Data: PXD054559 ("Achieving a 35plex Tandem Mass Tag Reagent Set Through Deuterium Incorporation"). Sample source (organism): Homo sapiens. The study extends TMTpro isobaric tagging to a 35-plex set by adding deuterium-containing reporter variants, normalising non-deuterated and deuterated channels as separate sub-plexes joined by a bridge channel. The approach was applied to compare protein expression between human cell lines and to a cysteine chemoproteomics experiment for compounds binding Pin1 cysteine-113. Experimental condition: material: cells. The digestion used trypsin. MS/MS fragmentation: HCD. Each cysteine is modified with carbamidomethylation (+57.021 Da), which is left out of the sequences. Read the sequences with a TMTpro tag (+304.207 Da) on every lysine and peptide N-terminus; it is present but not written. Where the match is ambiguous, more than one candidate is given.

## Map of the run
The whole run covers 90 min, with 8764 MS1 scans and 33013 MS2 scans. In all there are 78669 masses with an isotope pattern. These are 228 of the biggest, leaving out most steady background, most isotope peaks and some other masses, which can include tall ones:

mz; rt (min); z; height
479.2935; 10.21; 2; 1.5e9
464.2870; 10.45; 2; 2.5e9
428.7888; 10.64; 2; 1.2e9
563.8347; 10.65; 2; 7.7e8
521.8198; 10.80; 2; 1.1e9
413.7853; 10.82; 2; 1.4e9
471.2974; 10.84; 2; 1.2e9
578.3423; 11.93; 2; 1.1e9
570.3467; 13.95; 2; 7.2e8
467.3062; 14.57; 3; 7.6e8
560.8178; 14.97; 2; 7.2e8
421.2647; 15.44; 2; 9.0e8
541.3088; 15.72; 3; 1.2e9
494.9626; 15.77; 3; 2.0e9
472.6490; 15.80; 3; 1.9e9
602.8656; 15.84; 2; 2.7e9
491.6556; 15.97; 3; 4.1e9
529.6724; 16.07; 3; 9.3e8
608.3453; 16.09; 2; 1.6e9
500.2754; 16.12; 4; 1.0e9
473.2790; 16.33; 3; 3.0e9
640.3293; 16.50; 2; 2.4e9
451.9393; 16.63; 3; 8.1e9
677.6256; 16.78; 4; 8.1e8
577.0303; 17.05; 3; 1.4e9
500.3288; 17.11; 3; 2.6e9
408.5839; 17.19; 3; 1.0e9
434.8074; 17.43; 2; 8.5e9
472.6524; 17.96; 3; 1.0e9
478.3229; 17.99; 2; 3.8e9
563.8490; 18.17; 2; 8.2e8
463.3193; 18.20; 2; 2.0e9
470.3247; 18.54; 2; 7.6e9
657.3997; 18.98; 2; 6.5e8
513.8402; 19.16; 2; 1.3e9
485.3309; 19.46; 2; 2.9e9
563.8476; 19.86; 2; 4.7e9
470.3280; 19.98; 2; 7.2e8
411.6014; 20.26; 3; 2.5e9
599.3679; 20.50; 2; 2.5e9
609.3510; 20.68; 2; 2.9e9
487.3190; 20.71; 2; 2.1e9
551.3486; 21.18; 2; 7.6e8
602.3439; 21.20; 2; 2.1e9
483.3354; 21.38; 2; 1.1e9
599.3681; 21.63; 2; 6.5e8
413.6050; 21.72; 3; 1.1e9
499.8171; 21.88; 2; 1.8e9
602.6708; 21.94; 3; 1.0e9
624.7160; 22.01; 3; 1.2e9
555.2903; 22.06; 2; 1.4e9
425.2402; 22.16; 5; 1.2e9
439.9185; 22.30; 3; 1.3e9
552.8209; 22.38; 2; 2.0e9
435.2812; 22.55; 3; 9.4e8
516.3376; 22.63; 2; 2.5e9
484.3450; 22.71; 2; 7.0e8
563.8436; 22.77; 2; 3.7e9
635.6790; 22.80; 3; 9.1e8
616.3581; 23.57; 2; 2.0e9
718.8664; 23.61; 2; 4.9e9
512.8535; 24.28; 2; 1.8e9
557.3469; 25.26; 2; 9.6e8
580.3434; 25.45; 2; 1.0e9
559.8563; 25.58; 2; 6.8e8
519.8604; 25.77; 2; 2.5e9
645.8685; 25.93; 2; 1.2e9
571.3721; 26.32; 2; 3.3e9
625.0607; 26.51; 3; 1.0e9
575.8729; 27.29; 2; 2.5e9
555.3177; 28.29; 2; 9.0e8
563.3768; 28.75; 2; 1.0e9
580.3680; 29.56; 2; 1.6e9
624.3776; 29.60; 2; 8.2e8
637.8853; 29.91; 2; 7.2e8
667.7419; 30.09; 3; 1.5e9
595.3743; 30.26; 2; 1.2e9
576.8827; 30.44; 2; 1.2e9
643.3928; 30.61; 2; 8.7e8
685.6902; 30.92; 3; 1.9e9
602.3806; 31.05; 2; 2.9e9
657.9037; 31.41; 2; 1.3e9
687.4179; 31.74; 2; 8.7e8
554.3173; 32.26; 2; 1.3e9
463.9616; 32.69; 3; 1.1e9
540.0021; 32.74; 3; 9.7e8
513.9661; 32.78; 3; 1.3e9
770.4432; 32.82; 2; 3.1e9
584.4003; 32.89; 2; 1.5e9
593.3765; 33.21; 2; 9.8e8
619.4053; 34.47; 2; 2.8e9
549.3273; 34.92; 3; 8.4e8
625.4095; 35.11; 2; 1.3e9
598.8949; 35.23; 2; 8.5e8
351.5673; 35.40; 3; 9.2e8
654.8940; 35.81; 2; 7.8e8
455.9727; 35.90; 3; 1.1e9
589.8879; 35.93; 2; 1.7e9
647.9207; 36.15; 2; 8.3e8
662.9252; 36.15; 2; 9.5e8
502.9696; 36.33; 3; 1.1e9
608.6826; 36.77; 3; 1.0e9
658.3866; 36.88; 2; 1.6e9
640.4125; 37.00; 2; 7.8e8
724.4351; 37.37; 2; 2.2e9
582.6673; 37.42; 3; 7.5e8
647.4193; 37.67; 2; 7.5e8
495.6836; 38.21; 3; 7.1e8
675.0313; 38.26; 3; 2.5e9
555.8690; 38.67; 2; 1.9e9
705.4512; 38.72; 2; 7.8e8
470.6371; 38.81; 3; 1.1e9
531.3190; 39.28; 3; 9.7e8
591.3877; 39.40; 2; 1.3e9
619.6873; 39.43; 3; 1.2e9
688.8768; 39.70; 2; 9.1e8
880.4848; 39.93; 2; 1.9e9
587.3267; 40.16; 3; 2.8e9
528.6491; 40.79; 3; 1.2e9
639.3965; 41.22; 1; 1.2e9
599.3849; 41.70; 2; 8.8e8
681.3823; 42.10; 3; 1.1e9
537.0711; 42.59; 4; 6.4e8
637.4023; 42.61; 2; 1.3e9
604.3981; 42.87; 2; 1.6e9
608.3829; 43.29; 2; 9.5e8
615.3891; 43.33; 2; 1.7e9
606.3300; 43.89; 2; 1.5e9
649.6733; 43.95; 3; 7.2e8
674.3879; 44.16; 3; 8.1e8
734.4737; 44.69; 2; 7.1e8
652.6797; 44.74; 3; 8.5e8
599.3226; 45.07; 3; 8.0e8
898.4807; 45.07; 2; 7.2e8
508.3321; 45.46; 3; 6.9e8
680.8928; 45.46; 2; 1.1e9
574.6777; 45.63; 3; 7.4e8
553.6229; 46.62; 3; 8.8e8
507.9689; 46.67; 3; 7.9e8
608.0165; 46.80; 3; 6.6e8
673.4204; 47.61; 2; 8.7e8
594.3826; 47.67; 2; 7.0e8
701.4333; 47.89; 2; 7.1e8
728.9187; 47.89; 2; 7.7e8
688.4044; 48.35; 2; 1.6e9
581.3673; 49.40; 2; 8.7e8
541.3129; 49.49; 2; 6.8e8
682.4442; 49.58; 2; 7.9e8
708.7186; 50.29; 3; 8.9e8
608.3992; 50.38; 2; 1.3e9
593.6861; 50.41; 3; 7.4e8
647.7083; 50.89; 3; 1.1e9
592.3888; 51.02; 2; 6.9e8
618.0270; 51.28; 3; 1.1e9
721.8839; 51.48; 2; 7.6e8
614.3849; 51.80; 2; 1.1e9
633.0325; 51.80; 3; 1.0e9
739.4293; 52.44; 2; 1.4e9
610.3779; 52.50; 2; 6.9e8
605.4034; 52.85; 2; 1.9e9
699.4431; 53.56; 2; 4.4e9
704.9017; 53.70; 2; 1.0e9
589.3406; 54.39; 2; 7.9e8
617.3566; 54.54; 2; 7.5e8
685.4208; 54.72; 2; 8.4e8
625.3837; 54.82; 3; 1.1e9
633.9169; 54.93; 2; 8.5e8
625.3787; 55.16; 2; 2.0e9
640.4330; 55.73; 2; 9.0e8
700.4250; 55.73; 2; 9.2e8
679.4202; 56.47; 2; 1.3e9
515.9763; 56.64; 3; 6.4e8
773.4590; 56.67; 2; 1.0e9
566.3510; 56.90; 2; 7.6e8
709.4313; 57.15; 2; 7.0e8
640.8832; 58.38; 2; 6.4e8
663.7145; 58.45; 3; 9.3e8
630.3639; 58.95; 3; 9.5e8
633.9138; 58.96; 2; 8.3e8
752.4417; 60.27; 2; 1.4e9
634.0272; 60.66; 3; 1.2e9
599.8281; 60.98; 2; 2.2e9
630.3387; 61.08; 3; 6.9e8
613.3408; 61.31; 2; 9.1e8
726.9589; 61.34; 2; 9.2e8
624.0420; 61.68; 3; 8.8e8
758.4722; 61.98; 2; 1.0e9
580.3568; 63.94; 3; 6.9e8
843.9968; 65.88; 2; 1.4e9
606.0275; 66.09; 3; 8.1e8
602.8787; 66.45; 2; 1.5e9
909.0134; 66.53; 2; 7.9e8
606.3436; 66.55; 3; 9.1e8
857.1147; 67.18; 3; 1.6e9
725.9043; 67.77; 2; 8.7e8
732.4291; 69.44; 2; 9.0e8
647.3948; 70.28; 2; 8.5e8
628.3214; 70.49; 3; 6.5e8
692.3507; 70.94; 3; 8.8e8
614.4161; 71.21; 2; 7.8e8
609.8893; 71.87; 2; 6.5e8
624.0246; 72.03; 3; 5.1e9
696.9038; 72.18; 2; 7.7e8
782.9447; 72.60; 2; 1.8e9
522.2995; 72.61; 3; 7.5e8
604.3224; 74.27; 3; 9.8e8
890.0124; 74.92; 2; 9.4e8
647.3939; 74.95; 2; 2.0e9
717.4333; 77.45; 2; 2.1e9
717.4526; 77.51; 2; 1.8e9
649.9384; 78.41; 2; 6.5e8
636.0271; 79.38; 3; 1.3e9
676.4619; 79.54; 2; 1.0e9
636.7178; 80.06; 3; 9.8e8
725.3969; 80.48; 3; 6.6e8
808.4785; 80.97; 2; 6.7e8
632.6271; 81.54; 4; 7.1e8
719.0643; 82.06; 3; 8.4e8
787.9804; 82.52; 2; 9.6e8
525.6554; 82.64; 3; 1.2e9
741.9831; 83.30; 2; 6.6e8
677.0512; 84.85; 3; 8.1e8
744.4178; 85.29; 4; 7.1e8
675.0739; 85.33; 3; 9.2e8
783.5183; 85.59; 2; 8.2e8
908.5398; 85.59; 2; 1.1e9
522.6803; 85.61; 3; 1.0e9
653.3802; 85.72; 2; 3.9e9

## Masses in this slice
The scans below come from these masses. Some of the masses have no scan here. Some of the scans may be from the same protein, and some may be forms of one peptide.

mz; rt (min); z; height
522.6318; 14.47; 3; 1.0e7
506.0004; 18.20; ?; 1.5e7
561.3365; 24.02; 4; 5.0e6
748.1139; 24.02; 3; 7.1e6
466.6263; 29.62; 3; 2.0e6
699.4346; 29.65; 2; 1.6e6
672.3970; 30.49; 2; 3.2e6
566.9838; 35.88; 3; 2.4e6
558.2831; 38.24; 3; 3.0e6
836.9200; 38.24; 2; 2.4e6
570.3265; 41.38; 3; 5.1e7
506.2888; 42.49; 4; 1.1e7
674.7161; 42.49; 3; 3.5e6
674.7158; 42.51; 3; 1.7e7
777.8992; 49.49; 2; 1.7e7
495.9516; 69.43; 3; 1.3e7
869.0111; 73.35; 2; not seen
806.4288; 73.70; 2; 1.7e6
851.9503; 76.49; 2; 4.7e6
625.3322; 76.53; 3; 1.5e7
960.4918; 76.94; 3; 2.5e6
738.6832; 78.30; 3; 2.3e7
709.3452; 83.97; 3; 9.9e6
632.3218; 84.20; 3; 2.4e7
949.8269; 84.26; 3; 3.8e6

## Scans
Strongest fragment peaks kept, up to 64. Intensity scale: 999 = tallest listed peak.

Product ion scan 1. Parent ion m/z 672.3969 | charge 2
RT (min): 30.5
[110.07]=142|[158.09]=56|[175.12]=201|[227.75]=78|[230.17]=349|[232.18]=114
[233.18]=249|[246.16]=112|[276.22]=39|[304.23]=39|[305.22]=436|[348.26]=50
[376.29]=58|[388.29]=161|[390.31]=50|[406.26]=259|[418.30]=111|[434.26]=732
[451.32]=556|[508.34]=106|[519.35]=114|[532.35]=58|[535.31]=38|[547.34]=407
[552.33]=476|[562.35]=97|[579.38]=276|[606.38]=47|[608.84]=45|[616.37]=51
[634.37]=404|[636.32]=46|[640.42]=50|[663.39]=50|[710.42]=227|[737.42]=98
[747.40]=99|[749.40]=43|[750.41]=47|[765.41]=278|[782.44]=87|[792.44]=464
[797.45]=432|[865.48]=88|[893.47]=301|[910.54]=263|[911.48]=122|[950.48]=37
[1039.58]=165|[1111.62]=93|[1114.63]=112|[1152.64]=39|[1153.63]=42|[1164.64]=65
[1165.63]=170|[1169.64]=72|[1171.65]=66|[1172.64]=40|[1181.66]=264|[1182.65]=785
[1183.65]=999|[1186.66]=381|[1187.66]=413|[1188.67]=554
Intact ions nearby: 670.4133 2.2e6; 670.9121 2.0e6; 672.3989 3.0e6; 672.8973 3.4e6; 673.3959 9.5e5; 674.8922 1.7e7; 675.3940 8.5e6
Fragment matches: 451.32 [y1 +K], 508.34 [y2 +G], 579.38 [y3 +A], 710.42 [y4 +M], 797.45 [y5 +S], 418.30 [b1 +I], 547.34 [b2 +E], 634.37 [b3 +S], 765.41 [b4 +M], 893.47 [b6 +AG], 562.35 [y3-NH3], 616.37 [b3-H2O], 747.40 [b4-H2O], 390.31 [a1], 519.35 [a2], 606.38 [a3], 737.42 [a4], 865.48 [a6], 663.39 [precursor-H2O++], 305.22 [cleaved tag]
Peptide: IESMAGK 0.99
Protein: DNA-directed RNA polymerase I subunit RPA2 (POLR1B, Q9H9Y6)

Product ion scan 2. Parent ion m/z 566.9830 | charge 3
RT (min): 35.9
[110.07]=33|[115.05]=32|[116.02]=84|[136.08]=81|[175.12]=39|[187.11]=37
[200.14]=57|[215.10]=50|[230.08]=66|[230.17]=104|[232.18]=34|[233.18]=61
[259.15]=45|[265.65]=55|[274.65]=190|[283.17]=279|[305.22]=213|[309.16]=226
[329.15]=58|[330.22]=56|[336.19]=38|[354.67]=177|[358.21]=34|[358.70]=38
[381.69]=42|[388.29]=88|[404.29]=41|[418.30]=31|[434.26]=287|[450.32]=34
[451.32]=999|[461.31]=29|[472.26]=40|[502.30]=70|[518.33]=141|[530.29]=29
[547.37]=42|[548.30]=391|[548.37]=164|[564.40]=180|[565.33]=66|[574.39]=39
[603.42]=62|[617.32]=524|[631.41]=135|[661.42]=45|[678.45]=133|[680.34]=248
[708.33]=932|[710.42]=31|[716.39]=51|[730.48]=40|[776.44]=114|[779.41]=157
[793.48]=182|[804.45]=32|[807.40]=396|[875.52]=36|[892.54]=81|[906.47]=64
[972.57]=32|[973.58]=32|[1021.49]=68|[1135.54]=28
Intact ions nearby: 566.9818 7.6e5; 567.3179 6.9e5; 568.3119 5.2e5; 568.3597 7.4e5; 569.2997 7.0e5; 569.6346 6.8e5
Fragment matches: 451.32 [y1 +K], 564.40 [y2 +I], 678.45 [y3 +N], 793.48 [y4 +D], 892.54 [y5 +V], 434.26 [b1 +E], 548.30 [b2 +N], 708.33 [b3 +C], 807.40 [b4 +V], 906.47 [b5 +V], 1021.49 [b6 +D], 1135.54 [b7 +N], 661.42 [y3-NH3], 776.44 [y4-NH3], 875.52 [y5-NH3], 530.29 [b2-H2O], 680.34 [a3], 779.41 [a4], 187.11 [internal-VD-CO], 215.10 [internal-VD], 230.08 [internal-DN], 329.15 [internal-VDN], 305.22 [cleaved tag]
Peptide: ENCVVDNIK 0.99
Protein: DNA-directed RNA polymerase I subunit RPA2 (POLR1B, Q9H9Y6)

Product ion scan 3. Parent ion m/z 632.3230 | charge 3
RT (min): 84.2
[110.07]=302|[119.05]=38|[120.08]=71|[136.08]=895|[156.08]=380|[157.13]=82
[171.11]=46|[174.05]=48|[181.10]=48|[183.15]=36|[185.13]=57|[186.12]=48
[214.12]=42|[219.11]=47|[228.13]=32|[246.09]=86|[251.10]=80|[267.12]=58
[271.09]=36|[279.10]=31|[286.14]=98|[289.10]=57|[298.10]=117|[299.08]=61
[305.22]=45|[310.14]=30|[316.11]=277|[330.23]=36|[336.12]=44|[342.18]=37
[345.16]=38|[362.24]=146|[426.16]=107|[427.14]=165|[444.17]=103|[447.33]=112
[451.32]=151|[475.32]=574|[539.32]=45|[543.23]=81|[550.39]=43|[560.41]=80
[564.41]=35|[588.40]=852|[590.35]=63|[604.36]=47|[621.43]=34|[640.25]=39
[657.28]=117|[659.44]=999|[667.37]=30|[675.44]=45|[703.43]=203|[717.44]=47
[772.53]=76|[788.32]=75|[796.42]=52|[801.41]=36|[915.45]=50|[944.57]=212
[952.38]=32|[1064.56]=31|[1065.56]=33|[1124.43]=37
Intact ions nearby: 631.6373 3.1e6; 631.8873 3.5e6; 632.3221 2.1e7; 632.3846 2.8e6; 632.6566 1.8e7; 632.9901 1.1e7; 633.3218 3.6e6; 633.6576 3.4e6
Fragment matches: 156.08 [y1 +H], 316.11 [y2 +C], 444.17 [y3 +Q], 543.23 [y4 +V], 657.28 [y5 +N], 788.32 [y6 +M], 362.24 [b1 +G], 475.32 [b2 +L], 588.40 [b3 +L], 659.44 [b4 +A], 772.53 [b5 +L], 944.57 [b7 +GD], 298.10 [y2-H2O], 426.16 [y3-H2O], 427.14 [y3-NH3], 640.25 [y5-NH3], 447.33 [a2], 560.41 [a3], 157.13 [internal-LA-CO], 171.11 [internal-LG], 185.13 [internal-LA], 186.12 [internal-NV-CO], 214.12 [internal-NV], 228.13 [internal-VQ], 246.09 [internal-MN], 251.10 [internal-DY-CO], 279.10 [internal-DY], 286.14 [internal-LGD], 289.10 [internal-QC], 336.12 [internal-GDY], 342.18 [internal-NVQ], 345.16 [internal-MNV], 110.07 [H immonium], 136.08 [Y immonium], 305.22 [cleaved tag]
Peptide: GLLALGDYMNVQCH 0.99
Protein: Eukaryotic initiation factor 4A-III (EIF4A3, P38919)

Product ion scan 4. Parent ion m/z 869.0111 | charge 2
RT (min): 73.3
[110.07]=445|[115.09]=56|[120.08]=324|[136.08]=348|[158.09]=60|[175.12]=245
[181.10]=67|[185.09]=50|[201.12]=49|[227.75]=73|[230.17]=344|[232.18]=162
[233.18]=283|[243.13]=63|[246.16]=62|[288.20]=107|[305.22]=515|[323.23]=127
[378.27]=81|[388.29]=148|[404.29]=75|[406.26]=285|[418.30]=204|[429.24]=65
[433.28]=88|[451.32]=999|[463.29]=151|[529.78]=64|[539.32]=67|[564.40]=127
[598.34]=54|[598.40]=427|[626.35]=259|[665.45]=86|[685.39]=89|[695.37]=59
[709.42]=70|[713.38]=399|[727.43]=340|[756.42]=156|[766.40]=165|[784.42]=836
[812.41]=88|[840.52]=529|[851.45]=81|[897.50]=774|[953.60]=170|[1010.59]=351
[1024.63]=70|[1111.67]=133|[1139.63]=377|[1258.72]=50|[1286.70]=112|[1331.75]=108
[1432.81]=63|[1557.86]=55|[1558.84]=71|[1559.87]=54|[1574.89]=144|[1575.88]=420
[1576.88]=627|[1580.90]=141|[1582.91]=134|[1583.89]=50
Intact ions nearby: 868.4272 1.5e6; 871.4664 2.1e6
Fragment matches: 451.32 [y1 +K], 727.43 [y3 +EF], 840.52 [y4 +L], 953.60 [y5 +I], 1024.63 [y6 +A], 1111.67 [y7 +S], 1331.75 [y9 +GY], 406.26 [b1 +T], 463.29 [b2 +G], 626.35 [b3 +Y], 713.38 [b4 +S], 784.42 [b5 +A], 897.50 [b6 +I], 1010.59 [b7 +L], 1139.63 [b8 +E], 1286.70 [b9 +F], 709.42 [y3-H2O], 695.37 [b4-H2O], 766.40 [b5-H2O], 378.27 [a1], 685.39 [a4], 756.42 [a5], 243.13 [internal-LE], 120.08 [F immonium], 136.08 [Y immonium], 305.22 [cleaved tag]
Peptide: TGYSAILEFK 0.99
Protein: Oxysterol-binding protein-related protein 8 (OSBPL8, Q9BZF1)

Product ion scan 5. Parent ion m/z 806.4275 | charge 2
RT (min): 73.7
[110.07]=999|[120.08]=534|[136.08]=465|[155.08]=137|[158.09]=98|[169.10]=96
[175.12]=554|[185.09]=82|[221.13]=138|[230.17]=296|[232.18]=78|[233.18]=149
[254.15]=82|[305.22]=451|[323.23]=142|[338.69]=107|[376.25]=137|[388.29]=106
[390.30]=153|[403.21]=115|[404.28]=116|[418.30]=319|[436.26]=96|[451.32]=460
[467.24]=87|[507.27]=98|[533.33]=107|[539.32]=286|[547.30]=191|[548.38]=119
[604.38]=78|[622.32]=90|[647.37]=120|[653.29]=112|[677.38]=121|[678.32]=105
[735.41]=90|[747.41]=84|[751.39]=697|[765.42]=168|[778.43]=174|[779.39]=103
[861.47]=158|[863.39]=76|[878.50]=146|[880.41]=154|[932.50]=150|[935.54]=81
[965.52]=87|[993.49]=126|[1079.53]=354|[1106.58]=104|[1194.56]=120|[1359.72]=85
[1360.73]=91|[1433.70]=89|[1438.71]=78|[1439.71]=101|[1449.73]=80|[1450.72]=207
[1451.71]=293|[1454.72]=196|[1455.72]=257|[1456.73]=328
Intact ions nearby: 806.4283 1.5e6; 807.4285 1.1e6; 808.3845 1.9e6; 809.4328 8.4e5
Fragment matches: 175.12 [y1 +R], 751.39 [y6], 1079.53 [y9 +NVD], 1194.56 [y10 +D], 418.30 [b1 +I], 533.33 [b2 +D], 647.37 [b3 +N], 861.47 [b5 +VD], 932.50 [b6 +A], 158.09 [y1-NH3], 390.30 [a1], 120.08 [F immonium], 305.22 [cleaved tag]
Peptide: IDNVDAFMNIR 0.99
Protein: U7 snRNA-associated Sm-like protein LSm10 (LSM10, Q969L4)

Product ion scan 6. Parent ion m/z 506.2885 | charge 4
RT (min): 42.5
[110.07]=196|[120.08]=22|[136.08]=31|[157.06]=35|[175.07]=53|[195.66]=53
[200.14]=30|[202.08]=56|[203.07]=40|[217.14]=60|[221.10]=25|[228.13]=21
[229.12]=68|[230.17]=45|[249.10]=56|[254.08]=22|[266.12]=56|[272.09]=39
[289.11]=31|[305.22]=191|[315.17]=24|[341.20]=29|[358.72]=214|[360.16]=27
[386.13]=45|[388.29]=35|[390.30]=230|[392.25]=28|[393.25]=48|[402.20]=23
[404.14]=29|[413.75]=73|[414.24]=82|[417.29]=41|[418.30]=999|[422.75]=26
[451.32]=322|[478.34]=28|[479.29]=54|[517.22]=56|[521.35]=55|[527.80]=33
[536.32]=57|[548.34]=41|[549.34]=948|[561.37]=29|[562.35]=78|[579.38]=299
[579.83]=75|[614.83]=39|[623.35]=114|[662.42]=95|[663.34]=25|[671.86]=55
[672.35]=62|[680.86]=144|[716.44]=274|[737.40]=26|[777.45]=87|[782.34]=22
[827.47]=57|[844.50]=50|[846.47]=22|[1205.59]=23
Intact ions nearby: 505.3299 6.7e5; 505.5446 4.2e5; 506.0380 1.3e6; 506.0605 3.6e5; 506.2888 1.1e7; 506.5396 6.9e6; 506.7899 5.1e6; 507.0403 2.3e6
Fragment matches: 451.32 [y1 +K], 579.38 [y2 +Q], 716.44 [y3 +H], 358.72 [y3++], 844.50 [y4 +Q], 422.75 [y4++], 479.29 [y5++ +L], 536.32 [y6++ +N], 579.83 [y7++ +S], 623.35 [y8++ +S], 680.86 [y9++ +D], 737.40 [y10++ +L], 418.30 [b1 +I], 549.34 [b2 +M], 662.42 [b3 +L], 777.45 [b4 +D], 561.37 [y2-H2O], 562.35 [y2-NH3], 827.47 [y4-NH3], 414.24 [y4-NH3++], 527.80 [y6-NH3++], 614.83 [y8-NH3++], 671.86 [y9-H2O++], 672.35 [y9-NH3++], 846.47 [b5-H2O], 390.30 [a1], 521.35 [a2], 157.06 [internal-SS-H2O], 175.07 [internal-SS], 200.14 [internal-NL-CO], 202.08 [internal-SN], 203.07 [internal-DS], 228.13 [internal-NL], 229.12 [internal-LD], 266.12 [internal-QH], 289.11 [internal-SSN], 315.17 [internal-SNL], 360.16 [internal-MLD], 402.20 [internal-SSNL], 404.14 [internal-DSSN], 110.07 [H immonium], 305.22 [cleaved tag]
Peptide: IMLDSSNLQHQK 0.99
Protein: Exosome complex exonuclease RRP44 (DIS3, Q9Y2L1)

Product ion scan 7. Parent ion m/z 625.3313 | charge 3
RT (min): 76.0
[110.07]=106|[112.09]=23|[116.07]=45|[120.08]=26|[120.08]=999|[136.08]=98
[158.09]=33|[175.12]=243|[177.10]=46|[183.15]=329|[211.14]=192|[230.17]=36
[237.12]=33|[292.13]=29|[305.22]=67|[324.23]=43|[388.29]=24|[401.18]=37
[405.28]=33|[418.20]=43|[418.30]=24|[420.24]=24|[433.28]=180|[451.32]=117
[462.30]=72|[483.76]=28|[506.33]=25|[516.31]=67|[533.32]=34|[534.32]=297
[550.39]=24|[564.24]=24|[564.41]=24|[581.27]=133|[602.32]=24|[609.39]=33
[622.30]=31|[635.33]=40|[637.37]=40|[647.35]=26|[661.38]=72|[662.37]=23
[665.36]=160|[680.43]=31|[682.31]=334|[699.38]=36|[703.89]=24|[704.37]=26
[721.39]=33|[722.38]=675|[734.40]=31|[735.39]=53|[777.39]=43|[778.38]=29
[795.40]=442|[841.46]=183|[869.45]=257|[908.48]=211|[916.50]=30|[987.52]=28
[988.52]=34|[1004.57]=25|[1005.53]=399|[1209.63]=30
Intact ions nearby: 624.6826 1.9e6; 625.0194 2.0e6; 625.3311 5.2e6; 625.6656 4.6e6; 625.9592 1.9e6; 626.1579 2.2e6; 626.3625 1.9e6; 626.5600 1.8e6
Fragment matches: 175.12 [y1 +R], 418.20 [y3 +QD], 581.27 [y4 +Y], 682.31 [y5 +T], 795.40 [y6 +L], 908.48 [y7 +L], 1005.53 [y8 +P], 1209.63 [y10 +GF], 433.28 [b1 +Q], 534.32 [b2 +T], 665.36 [b3 +M], 722.38 [b4 +G], 869.45 [b5 +F], 158.09 [y1-NH3], 401.18 [y3-NH3], 564.24 [y4-NH3], 777.39 [y6-H2O], 778.38 [y6-NH3], 987.52 [y8-H2O], 988.52 [y8-NH3], 516.31 [b2-H2O], 647.35 [b3-H2O], 704.37 [b4-H2O], 405.28 [a1], 506.33 [a2], 637.37 [a3], 841.46 [a5], 183.15 [internal-PL-CO], 211.14 [internal-PL], 292.13 [internal-YQ], 324.23 [internal-PLL], 112.09 [R-NH3 immonium], 120.08 [F immonium], 136.08 [Y immonium], 305.22 [cleaved tag]
Peptide: QTMGFPLLTYQDR 0.99
Protein: DNA-directed RNA polymerase I subunit RPA2 (POLR1B, Q9H9Y6)

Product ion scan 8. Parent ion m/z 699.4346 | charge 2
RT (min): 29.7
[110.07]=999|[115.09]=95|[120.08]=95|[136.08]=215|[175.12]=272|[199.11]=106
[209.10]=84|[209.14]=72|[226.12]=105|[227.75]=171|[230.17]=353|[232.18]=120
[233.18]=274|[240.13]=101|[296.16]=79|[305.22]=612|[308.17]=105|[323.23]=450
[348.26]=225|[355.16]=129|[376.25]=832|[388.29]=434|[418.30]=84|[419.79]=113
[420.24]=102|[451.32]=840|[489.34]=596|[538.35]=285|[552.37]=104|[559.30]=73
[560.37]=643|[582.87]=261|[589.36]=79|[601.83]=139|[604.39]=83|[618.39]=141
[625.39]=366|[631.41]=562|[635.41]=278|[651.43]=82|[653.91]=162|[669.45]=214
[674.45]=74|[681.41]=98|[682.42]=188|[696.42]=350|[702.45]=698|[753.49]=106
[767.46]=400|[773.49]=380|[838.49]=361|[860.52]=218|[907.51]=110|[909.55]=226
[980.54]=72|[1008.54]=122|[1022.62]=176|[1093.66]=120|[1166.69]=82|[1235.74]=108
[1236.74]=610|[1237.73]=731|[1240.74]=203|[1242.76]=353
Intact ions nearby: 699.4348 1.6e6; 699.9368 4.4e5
Fragment matches: 451.32 [y1 +K], 538.35 [y2 +S], 625.39 [y3 +S], 696.42 [y4 +A], 767.46 [y5 +A], 838.49 [y6 +A], 1022.62 [y8 +LA], 376.25 [b1 +A], 489.34 [b2 +L], 560.37 [b3 +A], 631.41 [b4 +A], 702.45 [b5 +A], 773.49 [b6 +A], 860.52 [b7 +S], 348.26 [a1], 674.45 [a5], 305.22 [cleaved tag]
Peptide: ALAAAASSK 0.99
Protein: Guanidinoacetate N-methyltransferase (GAMT, Q14353)

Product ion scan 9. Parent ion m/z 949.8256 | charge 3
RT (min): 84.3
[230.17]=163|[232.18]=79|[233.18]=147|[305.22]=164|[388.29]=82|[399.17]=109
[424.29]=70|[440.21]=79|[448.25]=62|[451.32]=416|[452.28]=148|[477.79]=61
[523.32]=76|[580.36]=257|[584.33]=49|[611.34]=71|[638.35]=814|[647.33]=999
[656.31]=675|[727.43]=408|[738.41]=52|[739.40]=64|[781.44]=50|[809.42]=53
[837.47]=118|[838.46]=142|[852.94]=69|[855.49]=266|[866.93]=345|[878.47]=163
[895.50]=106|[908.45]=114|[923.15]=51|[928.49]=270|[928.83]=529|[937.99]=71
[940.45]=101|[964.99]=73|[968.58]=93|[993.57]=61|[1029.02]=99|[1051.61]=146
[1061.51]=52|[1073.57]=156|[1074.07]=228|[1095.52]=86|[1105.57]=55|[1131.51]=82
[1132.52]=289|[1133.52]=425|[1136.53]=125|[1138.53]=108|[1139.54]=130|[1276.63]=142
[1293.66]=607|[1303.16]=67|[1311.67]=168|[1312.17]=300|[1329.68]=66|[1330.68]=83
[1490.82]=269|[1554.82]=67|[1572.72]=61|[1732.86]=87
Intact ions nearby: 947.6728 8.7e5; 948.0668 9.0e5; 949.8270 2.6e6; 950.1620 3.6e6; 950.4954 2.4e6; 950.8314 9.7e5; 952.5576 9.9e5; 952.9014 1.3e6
Fragment matches: 451.32 [y1 +K], 580.36 [y2 +E], 727.43 [y3 +F], 855.49 [y4 +Q], 968.58 [y5 +I], 1554.82 [y10], 1105.57 [y15++], 452.28 [b1 +F], 523.32 [b2 +A], 638.35 [b3 +D], 739.40 [b4 +T], 895.50 [b5 +R], 448.25 [b5++], 1293.66 [b8 +PWD], 647.33 [b8++], 809.42 [b11++ +PLN], 1732.86 [b12 +D], 866.93 [b12++], 940.45 [b13++ +M(ox)], 838.46 [y4-NH3], 1051.61 [y6-CH4SO], 1490.82 [y10-CH4SO], 1073.57 [y15-CH4SO++], 878.47 [b5-NH3], 1276.63 [b8-NH3], 424.29 [a1], 928.49 [precursor-CH4SO+++], 399.17 [internal-PWD], 440.21 [internal-DPLN], 305.22 [cleaved tag], 928.83 [precursor-CH4SO+++ M+1], 1074.07 [y15-CH4SO++ M+1]
Peptide: FADTRPWDPLNDM(ox)IQFEK 0.99
Protein: Oxysterol-binding protein-related protein 8 (OSBPL8, Q9BZF1)

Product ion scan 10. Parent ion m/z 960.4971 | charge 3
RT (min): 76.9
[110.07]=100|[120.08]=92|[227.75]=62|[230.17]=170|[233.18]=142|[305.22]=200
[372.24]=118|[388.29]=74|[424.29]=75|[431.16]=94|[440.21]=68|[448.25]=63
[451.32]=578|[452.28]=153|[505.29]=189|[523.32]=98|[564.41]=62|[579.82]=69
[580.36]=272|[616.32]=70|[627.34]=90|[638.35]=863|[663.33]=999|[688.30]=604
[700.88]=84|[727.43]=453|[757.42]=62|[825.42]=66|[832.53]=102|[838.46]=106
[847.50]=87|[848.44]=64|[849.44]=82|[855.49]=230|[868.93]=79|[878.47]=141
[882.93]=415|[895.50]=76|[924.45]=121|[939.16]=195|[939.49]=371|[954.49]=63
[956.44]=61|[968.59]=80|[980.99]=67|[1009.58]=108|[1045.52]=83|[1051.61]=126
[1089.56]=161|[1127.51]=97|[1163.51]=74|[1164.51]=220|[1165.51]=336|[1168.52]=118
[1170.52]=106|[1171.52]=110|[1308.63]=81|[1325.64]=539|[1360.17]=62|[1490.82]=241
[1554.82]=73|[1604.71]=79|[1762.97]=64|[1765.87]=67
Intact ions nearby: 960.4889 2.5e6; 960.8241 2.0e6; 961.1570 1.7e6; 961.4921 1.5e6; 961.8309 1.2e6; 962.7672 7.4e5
Relative to scan 9, the neutral mass is about 32.01 Da heavier. The peaks in common include scan 9's b3, b5, b5++, y1, y2, y3, y4 and y10. Shifted by that mass, divided by the ion's charge: that scan's b8 to 1325.64, b8++ to 663.33, b11++ to 825.42, b12++ to 882.93, b13++ to 956.44.
Fragment matches: 451.32 [y1 +K], 580.36 [y2 +E], 727.43 [y3 +F], 855.49 [y4 +Q], 1554.82 [y10], 452.28 [b1 +F], 523.32 [b2 +A], 638.35 [b3 +D], 895.50 [b5 +TR], 448.25 [b5++], 1325.64 [b8 +PW(diox)D], 663.33 [b8++], 825.42 [b11++ +PLN], 882.93 [b12++ +D], 956.44 [b13++ +M(ox)], 838.46 [y4-NH3], 1051.61 [y6-CH4SO], 1490.82 [y10-CH4SO], 878.47 [b5-NH3], 1308.63 [b8-NH3], 424.29 [a1], 939.16 [precursor-CH4SO+++], 954.49 [precursor-H2O+++], 431.16 [internal-PW(diox)D], 440.21 [internal-DPLN], 120.08 [F immonium], 305.22 [cleaved tag], 939.49 [precursor-CH4SO+++ M+1]
Peptide: FADTRPW(diox)DPLNDM(ox)IQFEK 0.85
Protein: Oxysterol-binding protein-related protein 8 (OSBPL8, Q9BZF1)

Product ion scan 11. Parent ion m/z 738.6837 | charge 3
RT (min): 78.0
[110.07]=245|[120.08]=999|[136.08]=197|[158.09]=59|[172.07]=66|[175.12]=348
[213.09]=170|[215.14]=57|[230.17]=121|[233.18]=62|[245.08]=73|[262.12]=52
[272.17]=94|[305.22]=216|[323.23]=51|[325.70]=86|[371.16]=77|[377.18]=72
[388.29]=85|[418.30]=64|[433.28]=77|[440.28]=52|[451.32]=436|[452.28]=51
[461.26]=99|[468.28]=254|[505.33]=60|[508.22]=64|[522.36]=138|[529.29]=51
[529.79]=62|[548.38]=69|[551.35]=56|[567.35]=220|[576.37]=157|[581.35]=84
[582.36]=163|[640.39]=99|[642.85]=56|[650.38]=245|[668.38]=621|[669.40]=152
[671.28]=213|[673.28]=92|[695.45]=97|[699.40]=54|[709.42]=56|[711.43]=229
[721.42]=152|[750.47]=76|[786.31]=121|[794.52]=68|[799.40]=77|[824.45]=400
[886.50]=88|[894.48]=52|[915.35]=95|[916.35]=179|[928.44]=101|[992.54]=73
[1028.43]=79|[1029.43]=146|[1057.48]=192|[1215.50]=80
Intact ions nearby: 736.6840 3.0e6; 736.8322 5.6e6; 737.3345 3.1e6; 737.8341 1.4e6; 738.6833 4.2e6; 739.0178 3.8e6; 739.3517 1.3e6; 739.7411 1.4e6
Fragment matches: 175.12 [y1 +R], 377.18 [y3 +SD], 508.22 [y4 +M], 671.28 [y5 +Y], 786.31 [y6 +D], 915.35 [y7 +E], 1028.43 [y8 +L], 468.28 [b1 +Y], 567.35 [b2 +V], 886.50 [b5 +TAF], 158.09 [y1-NH3], 650.38 [b3-H2O], 721.42 [b4-H2O], 440.28 [a1], 172.07 [internal-NG], 245.08 [internal-ED], 262.12 [internal-FN], 120.08 [F immonium], 136.08 [Y immonium], 305.22 [cleaved tag]
Peptide: YVTAFNGELEDYMSDR 0.99
Protein: DNA repair protein XRCC1 (XRCC1, P18887)

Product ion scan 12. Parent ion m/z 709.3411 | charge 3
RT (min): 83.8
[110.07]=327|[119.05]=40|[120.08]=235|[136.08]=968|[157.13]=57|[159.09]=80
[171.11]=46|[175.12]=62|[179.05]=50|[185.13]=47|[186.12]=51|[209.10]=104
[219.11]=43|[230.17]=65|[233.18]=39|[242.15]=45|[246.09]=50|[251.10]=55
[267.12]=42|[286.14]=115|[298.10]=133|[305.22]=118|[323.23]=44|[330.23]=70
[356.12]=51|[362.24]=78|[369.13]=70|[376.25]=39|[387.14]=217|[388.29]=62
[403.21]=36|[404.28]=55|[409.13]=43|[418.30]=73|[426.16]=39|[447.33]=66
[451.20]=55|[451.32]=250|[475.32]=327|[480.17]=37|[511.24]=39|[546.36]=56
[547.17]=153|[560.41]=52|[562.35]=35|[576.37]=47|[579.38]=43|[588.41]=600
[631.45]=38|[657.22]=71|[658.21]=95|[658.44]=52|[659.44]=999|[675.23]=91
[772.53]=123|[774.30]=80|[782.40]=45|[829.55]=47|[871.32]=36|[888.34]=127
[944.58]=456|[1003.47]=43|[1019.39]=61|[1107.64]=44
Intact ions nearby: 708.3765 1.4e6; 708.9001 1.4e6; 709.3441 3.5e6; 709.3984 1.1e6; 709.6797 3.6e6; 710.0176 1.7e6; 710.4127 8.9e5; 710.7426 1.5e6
Against scan 3, the neutral mass is about 231.05 Da heavier. Shared peaks include that scan's b1, b2, b3, b4, b5 and b7. Moved by the same mass: scan 3's y2 to 547.17 (y4 here), y3 to 675.23 (y5 here), y4 to 774.30 (y6 here), y5 to 888.34 (y7 here), y6 to 1019.39 (y8 here).
Fragment matches: 179.05 [y1 +C], 387.14 [y3 +HA], 547.17 [y4 +C], 675.23 [y5 +Q], 774.30 [y6 +V], 888.34 [y7 +N], 1019.39 [y8 +M], 362.24 [b1 +G], 475.32 [b2 +L], 588.41 [b3 +L], 659.44 [b4 +A], 772.53 [b5 +L], 829.55 [b6 +G], 944.58 [b7 +D], 1107.64 [b8 +Y], 369.13 [y3-H2O], 658.21 [y5-NH3], 871.32 [y7-NH3], 447.33 [a2], 560.41 [a3], 631.45 [a4], 157.13 [internal-LA-CO], 171.11 [internal-LG], 185.13 [internal-LA], 209.10 [internal-HA], 242.15 [internal-ALG], 246.09 [internal-MN], 286.14 [internal-LGD], 298.10 [internal-CH], 426.16 [internal-QCH], 110.07 [H immonium], 136.08 [Y immonium], 305.22 [cleaved tag]
Peptide: GLLALGDYMNVQCHAC 0.99
Protein: Eukaryotic initiation factor 4A-III (EIF4A3, P38919)

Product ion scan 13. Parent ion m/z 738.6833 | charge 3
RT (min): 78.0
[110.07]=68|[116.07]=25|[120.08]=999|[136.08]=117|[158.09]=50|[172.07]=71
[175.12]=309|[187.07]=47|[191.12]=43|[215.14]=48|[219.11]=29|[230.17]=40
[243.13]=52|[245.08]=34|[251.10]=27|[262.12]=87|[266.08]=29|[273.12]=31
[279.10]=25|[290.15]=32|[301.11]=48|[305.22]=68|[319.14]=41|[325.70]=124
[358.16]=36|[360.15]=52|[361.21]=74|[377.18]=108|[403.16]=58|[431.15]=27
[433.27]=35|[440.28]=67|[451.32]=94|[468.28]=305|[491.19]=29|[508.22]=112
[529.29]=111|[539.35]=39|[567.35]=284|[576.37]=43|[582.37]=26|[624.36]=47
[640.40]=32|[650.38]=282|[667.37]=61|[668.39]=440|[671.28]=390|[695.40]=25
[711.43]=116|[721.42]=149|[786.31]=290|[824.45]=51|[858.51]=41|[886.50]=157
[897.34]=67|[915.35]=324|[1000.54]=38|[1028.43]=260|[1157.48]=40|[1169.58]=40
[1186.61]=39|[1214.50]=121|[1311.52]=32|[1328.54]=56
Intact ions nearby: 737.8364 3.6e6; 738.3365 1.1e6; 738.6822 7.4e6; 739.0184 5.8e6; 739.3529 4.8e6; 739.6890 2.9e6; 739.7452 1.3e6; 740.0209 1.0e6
Same precursor as scan 11 and at about the same time. Shared peaks include that scan's b5, y1, y3, y4, y5, y6, y7 and y8.
Fragment matches: 175.12 [y1 +R], 290.15 [y2 +D], 377.18 [y3 +S], 508.22 [y4 +M], 671.28 [y5 +Y], 786.31 [y6 +D], 915.35 [y7 +E], 1028.43 [y8 +L], 1157.48 [y9 +E], 1214.50 [y10 +G], 1328.54 [y11 +N], 468.28 [b1 +Y], 567.35 [b2 +V], 668.39 [b3 +T], 886.50 [b5 +AF], 1000.54 [b6 +N], 1186.61 [b8 +GE], 158.09 [y1-NH3], 273.12 [y2-NH3], 360.15 [y3-NH3], 491.19 [y4-NH3], 897.34 [y7-H2O], 1311.52 [y11-NH3], 650.38 [b3-H2O], 721.42 [b4-H2O], 1169.58 [b8-NH3], 440.28 [a1], 539.35 [a2], 640.40 [a3], 858.51 [a5], 172.07 [internal-NG], 187.07 [internal-GE], 191.12 [internal-AF-CO], 215.14 [internal-EL-CO], 219.11 [internal-AF], 243.13 [internal-EL], 245.08 [internal-ED], 251.10 [internal-DY-CO], 262.12 [internal-FN], 279.10 [internal-DY], 301.11 [internal-NGE], 319.14 [internal-FNG], 358.16 [internal-LED], 120.08 [F immonium], 136.08 [Y immonium], 305.22 [cleaved tag]
Peptide: YVTAFNGELEDYMSDR 0.99
Protein: DNA repair protein XRCC1 (XRCC1, P18887)

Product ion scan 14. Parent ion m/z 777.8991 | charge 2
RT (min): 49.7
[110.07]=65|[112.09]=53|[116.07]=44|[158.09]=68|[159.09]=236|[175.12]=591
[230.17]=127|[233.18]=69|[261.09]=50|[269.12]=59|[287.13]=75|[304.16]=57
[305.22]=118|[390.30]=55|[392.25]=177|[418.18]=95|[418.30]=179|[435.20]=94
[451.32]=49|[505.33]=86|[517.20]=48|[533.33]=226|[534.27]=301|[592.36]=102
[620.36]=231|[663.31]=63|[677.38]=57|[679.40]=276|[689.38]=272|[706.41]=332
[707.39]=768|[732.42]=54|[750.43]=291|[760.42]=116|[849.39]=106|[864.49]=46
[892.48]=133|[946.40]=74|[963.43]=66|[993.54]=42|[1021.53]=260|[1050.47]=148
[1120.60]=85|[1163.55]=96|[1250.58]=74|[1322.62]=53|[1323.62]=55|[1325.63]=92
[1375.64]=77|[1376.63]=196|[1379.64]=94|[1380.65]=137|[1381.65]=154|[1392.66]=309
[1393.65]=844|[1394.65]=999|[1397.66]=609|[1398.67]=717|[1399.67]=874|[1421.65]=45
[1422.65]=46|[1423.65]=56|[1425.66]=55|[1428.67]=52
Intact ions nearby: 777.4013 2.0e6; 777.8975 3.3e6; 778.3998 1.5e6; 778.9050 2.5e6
Fragment matches: 175.12 [y1 +R], 304.16 [y2 +E], 435.20 [y3 +M], 534.27 [y4 +V], 663.31 [y5 +E], 849.39 [y6 +W], 963.43 [y7 +N], 1050.47 [y8 +S], 1163.55 [y9 +I], 392.25 [b1 +S], 505.33 [b2 +I], 592.36 [b3 +S], 706.41 [b4 +N], 892.48 [b5 +W], 1021.53 [b6 +E], 1120.60 [b7 +V], 158.09 [y1-NH3], 287.13 [y2-NH3], 418.18 [y3-NH3], 946.40 [y7-NH3], 689.38 [b4-NH3], 864.49 [a5], 993.54 [a6], 517.20 [internal-SNWE], 112.09 [R-NH3 immonium], 159.09 [W immonium], 305.22 [cleaved tag]
Peptide: SISNWEVMER 0.99
Protein: A-kinase anchor protein 17A (AKAP17A, Q02040)

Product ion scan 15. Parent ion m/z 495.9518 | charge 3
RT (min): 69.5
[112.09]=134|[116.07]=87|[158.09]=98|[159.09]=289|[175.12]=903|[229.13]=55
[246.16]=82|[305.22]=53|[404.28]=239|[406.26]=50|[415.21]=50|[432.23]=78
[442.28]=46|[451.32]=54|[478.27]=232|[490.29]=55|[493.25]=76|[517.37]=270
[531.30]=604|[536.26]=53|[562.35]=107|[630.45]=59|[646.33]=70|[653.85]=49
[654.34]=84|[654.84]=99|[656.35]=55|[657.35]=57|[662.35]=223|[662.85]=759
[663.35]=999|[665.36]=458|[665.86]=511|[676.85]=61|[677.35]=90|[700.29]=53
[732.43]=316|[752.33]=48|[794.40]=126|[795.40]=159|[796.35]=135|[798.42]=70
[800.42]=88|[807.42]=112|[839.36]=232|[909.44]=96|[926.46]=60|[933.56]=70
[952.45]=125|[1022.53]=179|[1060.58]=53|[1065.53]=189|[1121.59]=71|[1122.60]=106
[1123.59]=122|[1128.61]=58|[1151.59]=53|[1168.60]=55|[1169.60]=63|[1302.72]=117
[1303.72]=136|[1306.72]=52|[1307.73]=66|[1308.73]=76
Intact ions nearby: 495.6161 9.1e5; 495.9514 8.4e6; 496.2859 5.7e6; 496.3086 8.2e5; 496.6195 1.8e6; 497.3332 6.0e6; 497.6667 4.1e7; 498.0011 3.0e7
Fragment matches: 175.12 [y1 +R], 246.16 [y2 +A], 432.23 [y3 +W], 531.30 [y4 +V], 404.28 [b1 +V], 517.37 [b2 +L], 630.45 [b3 +I], 158.09 [y1-NH3], 229.13 [y2-NH3], 415.21 [y3-NH3], 752.33 [y6-NH3], 839.36 [y7-NH3], 952.45 [y8-NH3], 1065.53 [y9-NH3], 112.09 [R-NH3 immonium], 159.09 [W immonium], 305.22 [cleaved tag]
Peptide: VLISTDVWAR + a sodium ion in place of a proton (+21.982 Da) (site open) 0.90
Protein: Eukaryotic initiation factor 4A-III (EIF4A3, P38919)

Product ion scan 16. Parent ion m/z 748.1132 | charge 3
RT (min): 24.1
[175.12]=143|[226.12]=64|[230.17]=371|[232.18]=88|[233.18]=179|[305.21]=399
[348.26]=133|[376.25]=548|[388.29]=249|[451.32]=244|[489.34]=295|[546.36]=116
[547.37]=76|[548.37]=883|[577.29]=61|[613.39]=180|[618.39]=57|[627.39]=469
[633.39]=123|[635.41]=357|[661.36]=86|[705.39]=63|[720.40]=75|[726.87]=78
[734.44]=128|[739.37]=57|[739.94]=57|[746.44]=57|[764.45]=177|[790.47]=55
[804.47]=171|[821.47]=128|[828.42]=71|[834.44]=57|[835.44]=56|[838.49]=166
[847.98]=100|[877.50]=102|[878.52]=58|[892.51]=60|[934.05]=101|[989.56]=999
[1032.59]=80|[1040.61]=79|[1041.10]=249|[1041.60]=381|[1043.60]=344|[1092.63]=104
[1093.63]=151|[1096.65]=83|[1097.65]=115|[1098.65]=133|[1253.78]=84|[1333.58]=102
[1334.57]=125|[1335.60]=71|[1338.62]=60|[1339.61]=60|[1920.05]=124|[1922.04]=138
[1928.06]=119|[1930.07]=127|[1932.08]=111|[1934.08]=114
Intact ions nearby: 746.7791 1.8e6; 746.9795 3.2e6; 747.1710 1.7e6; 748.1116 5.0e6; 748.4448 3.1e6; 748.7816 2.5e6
Fragment matches: 451.32 [y1 +K], 548.37 [y2 +P], 635.41 [y3 +S], 764.45 [y4 +E], 892.51 [y5 +Q], 989.56 [y6 +P], 877.50 [y11++], 934.05 [y12++ +I], 376.25 [b1 +A], 489.34 [b2 +I], 546.36 [b3 +G], 633.39 [b4 +S], 734.44 [b5 +T], 821.47 [b6 +S], 627.39 [b7++ +K], 739.94 [b9++ +PQ], 804.47 [b10++ +E], 847.98 [b11++ +S], 746.44 [y4-H2O], 348.26 [a1], 226.12 [internal-PQ], 305.21 [cleaved tag]
Peptide: AIGSTSKPQESPK 0.99
Protein: DNA repair protein XRCC1 (XRCC1, P18887)

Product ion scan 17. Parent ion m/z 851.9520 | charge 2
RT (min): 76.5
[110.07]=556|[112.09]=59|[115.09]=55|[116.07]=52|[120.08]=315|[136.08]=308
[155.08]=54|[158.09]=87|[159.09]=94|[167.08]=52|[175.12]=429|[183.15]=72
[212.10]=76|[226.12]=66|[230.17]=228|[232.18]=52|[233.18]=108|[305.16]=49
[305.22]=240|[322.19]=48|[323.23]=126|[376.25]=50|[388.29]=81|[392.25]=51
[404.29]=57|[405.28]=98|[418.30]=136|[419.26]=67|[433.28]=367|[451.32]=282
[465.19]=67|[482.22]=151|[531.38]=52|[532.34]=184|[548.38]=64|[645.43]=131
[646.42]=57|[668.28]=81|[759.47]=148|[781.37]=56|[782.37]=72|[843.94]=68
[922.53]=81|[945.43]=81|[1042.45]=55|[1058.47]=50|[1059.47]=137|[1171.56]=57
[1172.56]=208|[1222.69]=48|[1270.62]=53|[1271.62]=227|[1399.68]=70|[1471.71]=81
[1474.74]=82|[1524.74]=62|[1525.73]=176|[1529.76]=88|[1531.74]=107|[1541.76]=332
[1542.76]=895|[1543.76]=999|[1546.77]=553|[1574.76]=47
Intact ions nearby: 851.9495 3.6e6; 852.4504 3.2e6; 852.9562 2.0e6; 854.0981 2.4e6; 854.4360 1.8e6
Fragment matches: 175.12 [y1 +R], 322.19 [y2 +F], 482.22 [y3 +C], 668.28 [y5 +GE], 781.37 [y6 +L], 1058.47 [y8 +NY], 1171.56 [y9 +L], 1270.62 [y10 +V], 433.28 [b1 +Q], 532.34 [b2 +V], 645.43 [b3 +L], 759.47 [b4 +N], 922.53 [b5 +Y], 158.09 [y1-NH3], 305.16 [y2-NH3], 465.19 [y3-NH3], 405.28 [a1], 112.09 [R-NH3 immonium], 120.08 [F immonium], 136.08 [Y immonium], 305.22 [cleaved tag]
Peptide: QVLNYLGECFR 0.99
Protein: DNA-directed RNA polymerase I subunit RPA2 (POLR1B, Q9H9Y6)

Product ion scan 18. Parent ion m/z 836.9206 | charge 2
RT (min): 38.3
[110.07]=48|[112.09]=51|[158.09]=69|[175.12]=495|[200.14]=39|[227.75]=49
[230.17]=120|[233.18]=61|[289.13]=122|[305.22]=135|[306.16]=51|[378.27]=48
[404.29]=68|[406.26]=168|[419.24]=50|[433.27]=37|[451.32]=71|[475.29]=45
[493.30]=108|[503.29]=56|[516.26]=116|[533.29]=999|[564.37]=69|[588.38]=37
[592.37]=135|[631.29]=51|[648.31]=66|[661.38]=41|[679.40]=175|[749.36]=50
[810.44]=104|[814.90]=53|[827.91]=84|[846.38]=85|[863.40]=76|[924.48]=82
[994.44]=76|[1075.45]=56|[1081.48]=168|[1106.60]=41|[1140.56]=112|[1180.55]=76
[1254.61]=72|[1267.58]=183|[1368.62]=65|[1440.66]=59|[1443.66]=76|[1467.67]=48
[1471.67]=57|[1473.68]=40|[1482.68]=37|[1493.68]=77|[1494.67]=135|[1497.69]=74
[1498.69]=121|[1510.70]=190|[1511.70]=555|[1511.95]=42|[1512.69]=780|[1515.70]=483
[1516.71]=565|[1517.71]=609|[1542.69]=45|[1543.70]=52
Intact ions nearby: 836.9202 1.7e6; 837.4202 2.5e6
Fragment matches: 175.12 [y1 +R], 306.16 [y2 +M], 419.24 [y3 +L], 533.29 [y4 +N], 648.31 [y5 +D], 749.36 [y6 +T], 863.40 [y7 +N], 994.44 [y8 +M], 1081.48 [y9 +S], 1180.55 [y10 +V], 1267.58 [y11 +S], 406.26 [b1 +T], 493.30 [b2 +S], 592.37 [b3 +V], 679.40 [b4 +S], 810.44 [b5 +M], 924.48 [b6 +N], 1140.56 [b8 +TD], 1254.61 [b9 +N], 158.09 [y1-NH3], 289.13 [y2-NH3], 516.26 [y4-NH3], 631.29 [y5-NH3], 846.38 [y7-NH3], 475.29 [b2-H2O], 661.38 [b4-H2O], 378.27 [a1], 564.37 [a3], 827.91 [precursor-H2O++], 112.09 [R-NH3 immonium], 305.22 [cleaved tag]
Peptide: TSVSMNTDNLMR 0.99
Protein: DNA-directed RNA polymerase I subunit RPA2 (POLR1B, Q9H9Y6)

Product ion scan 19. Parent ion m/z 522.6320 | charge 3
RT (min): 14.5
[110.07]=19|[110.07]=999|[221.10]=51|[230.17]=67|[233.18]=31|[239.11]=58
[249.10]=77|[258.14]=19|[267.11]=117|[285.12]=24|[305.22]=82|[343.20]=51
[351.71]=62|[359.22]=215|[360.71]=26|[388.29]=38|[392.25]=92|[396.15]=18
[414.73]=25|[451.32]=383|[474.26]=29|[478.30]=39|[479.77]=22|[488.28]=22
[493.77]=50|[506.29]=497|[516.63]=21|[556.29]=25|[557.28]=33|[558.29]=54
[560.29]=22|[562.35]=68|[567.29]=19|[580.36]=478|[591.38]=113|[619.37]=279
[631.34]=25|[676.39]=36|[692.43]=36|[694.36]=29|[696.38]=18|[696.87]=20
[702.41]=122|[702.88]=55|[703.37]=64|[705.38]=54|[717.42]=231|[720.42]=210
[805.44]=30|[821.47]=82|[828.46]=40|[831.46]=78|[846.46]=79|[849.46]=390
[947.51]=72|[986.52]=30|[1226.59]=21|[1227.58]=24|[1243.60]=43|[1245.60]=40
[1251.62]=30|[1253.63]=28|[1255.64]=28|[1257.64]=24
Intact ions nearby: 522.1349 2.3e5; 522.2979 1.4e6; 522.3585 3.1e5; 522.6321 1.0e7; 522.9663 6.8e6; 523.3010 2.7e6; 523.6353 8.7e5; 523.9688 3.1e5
Fragment matches: 451.32 [y1 +K], 580.36 [y2 +E], 717.42 [y3 +H], 359.22 [y3++], 846.46 [y4 +E], 947.51 [y5 +T], 474.26 [y5++], 392.25 [b1 +S], 506.29 [b2 +N], 619.37 [b3 +L], 720.42 [b4 +T], 849.46 [b5 +E], 986.52 [b6 +H], 493.77 [b6++], 558.29 [b7++ +E], 562.35 [y2-H2O], 828.46 [y4-H2O], 414.73 [y4-H2O++], 488.28 [b2-H2O], 702.41 [b4-H2O], 831.46 [b5-H2O], 478.30 [a2], 591.38 [a3], 692.43 [a4], 821.47 [a5], 516.63 [precursor-H2O+++], 239.11 [internal-EH-CO], 249.10 [internal-EH-H2O], 267.11 [internal-EH], 396.15 [internal-EHE], 110.07 [H immonium], 305.22 [cleaved tag]
Peptide: SNLTEHEK 0.99
Protein: Zinc finger protein 260 (ZNF260, Q3ZCT1) (or a close relative)

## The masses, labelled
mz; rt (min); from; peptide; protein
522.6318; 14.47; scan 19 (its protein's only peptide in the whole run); SNLTEHEK; ZNF260 (or a close relative) (rests on one peptide)
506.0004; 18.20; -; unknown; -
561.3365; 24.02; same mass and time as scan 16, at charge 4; AIGSTSKPQESPK; XRCC1
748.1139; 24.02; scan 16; AIGSTSKPQESPK; XRCC1
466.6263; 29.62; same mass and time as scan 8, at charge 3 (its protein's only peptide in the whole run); ALAAAASSK; GAMT (rests on one peptide)
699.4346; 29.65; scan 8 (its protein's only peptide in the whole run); ALAAAASSK; GAMT (rests on one peptide)
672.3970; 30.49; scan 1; IESMAGK; POLR1B
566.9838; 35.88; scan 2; ENCVVDNIK; POLR1B
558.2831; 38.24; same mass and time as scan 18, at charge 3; TSVSMNTDNLMR; POLR1B
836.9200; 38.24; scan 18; TSVSMNTDNLMR; POLR1B
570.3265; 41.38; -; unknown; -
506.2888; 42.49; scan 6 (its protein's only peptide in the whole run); IMLDSSNLQHQK; DIS3 (rests on one peptide)
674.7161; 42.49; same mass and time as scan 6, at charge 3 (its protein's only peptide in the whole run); IMLDSSNLQHQK; DIS3 (rests on one peptide)
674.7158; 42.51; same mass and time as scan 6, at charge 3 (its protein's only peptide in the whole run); IMLDSSNLQHQK; DIS3 (rests on one peptide)
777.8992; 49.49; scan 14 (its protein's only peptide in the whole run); SISNWEVMER; AKAP17A (rests on one peptide)
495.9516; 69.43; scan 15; VLISTDVWAR plus a sodium ion in place of a proton (+21.982 Da), site not determined; EIF4A3
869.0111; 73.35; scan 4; TGYSAILEFK; OSBPL8
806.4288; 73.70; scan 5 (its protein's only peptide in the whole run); IDNVDAFMNIR; LSM10 (rests on one peptide)
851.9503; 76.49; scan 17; QVLNYLGECFR; POLR1B
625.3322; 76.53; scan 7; QTMGFPLLTYQDR; POLR1B
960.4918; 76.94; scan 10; FADTRPW(diox)DPLNDM(ox)IQFEK; OSBPL8
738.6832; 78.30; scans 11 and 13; YVTAFNGELEDYMSDR; XRCC1
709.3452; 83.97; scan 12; GLLALGDYMNVQCHAC; EIF4A3
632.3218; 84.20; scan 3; GLLALGDYMNVQCH; EIF4A3
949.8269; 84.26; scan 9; FADTRPWDPLNDM(ox)IQFEK; OSBPL8

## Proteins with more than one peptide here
- Scans 1, 2, 7, 17 and 18: 5 peptides of DNA-directed RNA polymerase I subunit RPA2 (POLR1B, Q9H9Y6). These scans cover residues 299-309, 407-418, 694-706, 845-853 and 930-936 of its 1135 residues.
- Scans 3, 12 and 15: 3 peptides of Eukaryotic initiation factor 4A-III (EIF4A3, P38919). These scans cover residues 125-140 and 330-339 of its 411 residues.
- Scans 4, 9 and 10: 2 peptides of Oxysterol-binding protein-related protein 8 (OSBPL8, Q9BZF1). These scans cover residues 598-607 and 745-762 of its 889 residues.
- Scans 11, 13 and 16: 2 peptides of DNA repair protein XRCC1 (XRCC1, P18887). These scans cover residues 231-243 and 565-580 of its 633 residues.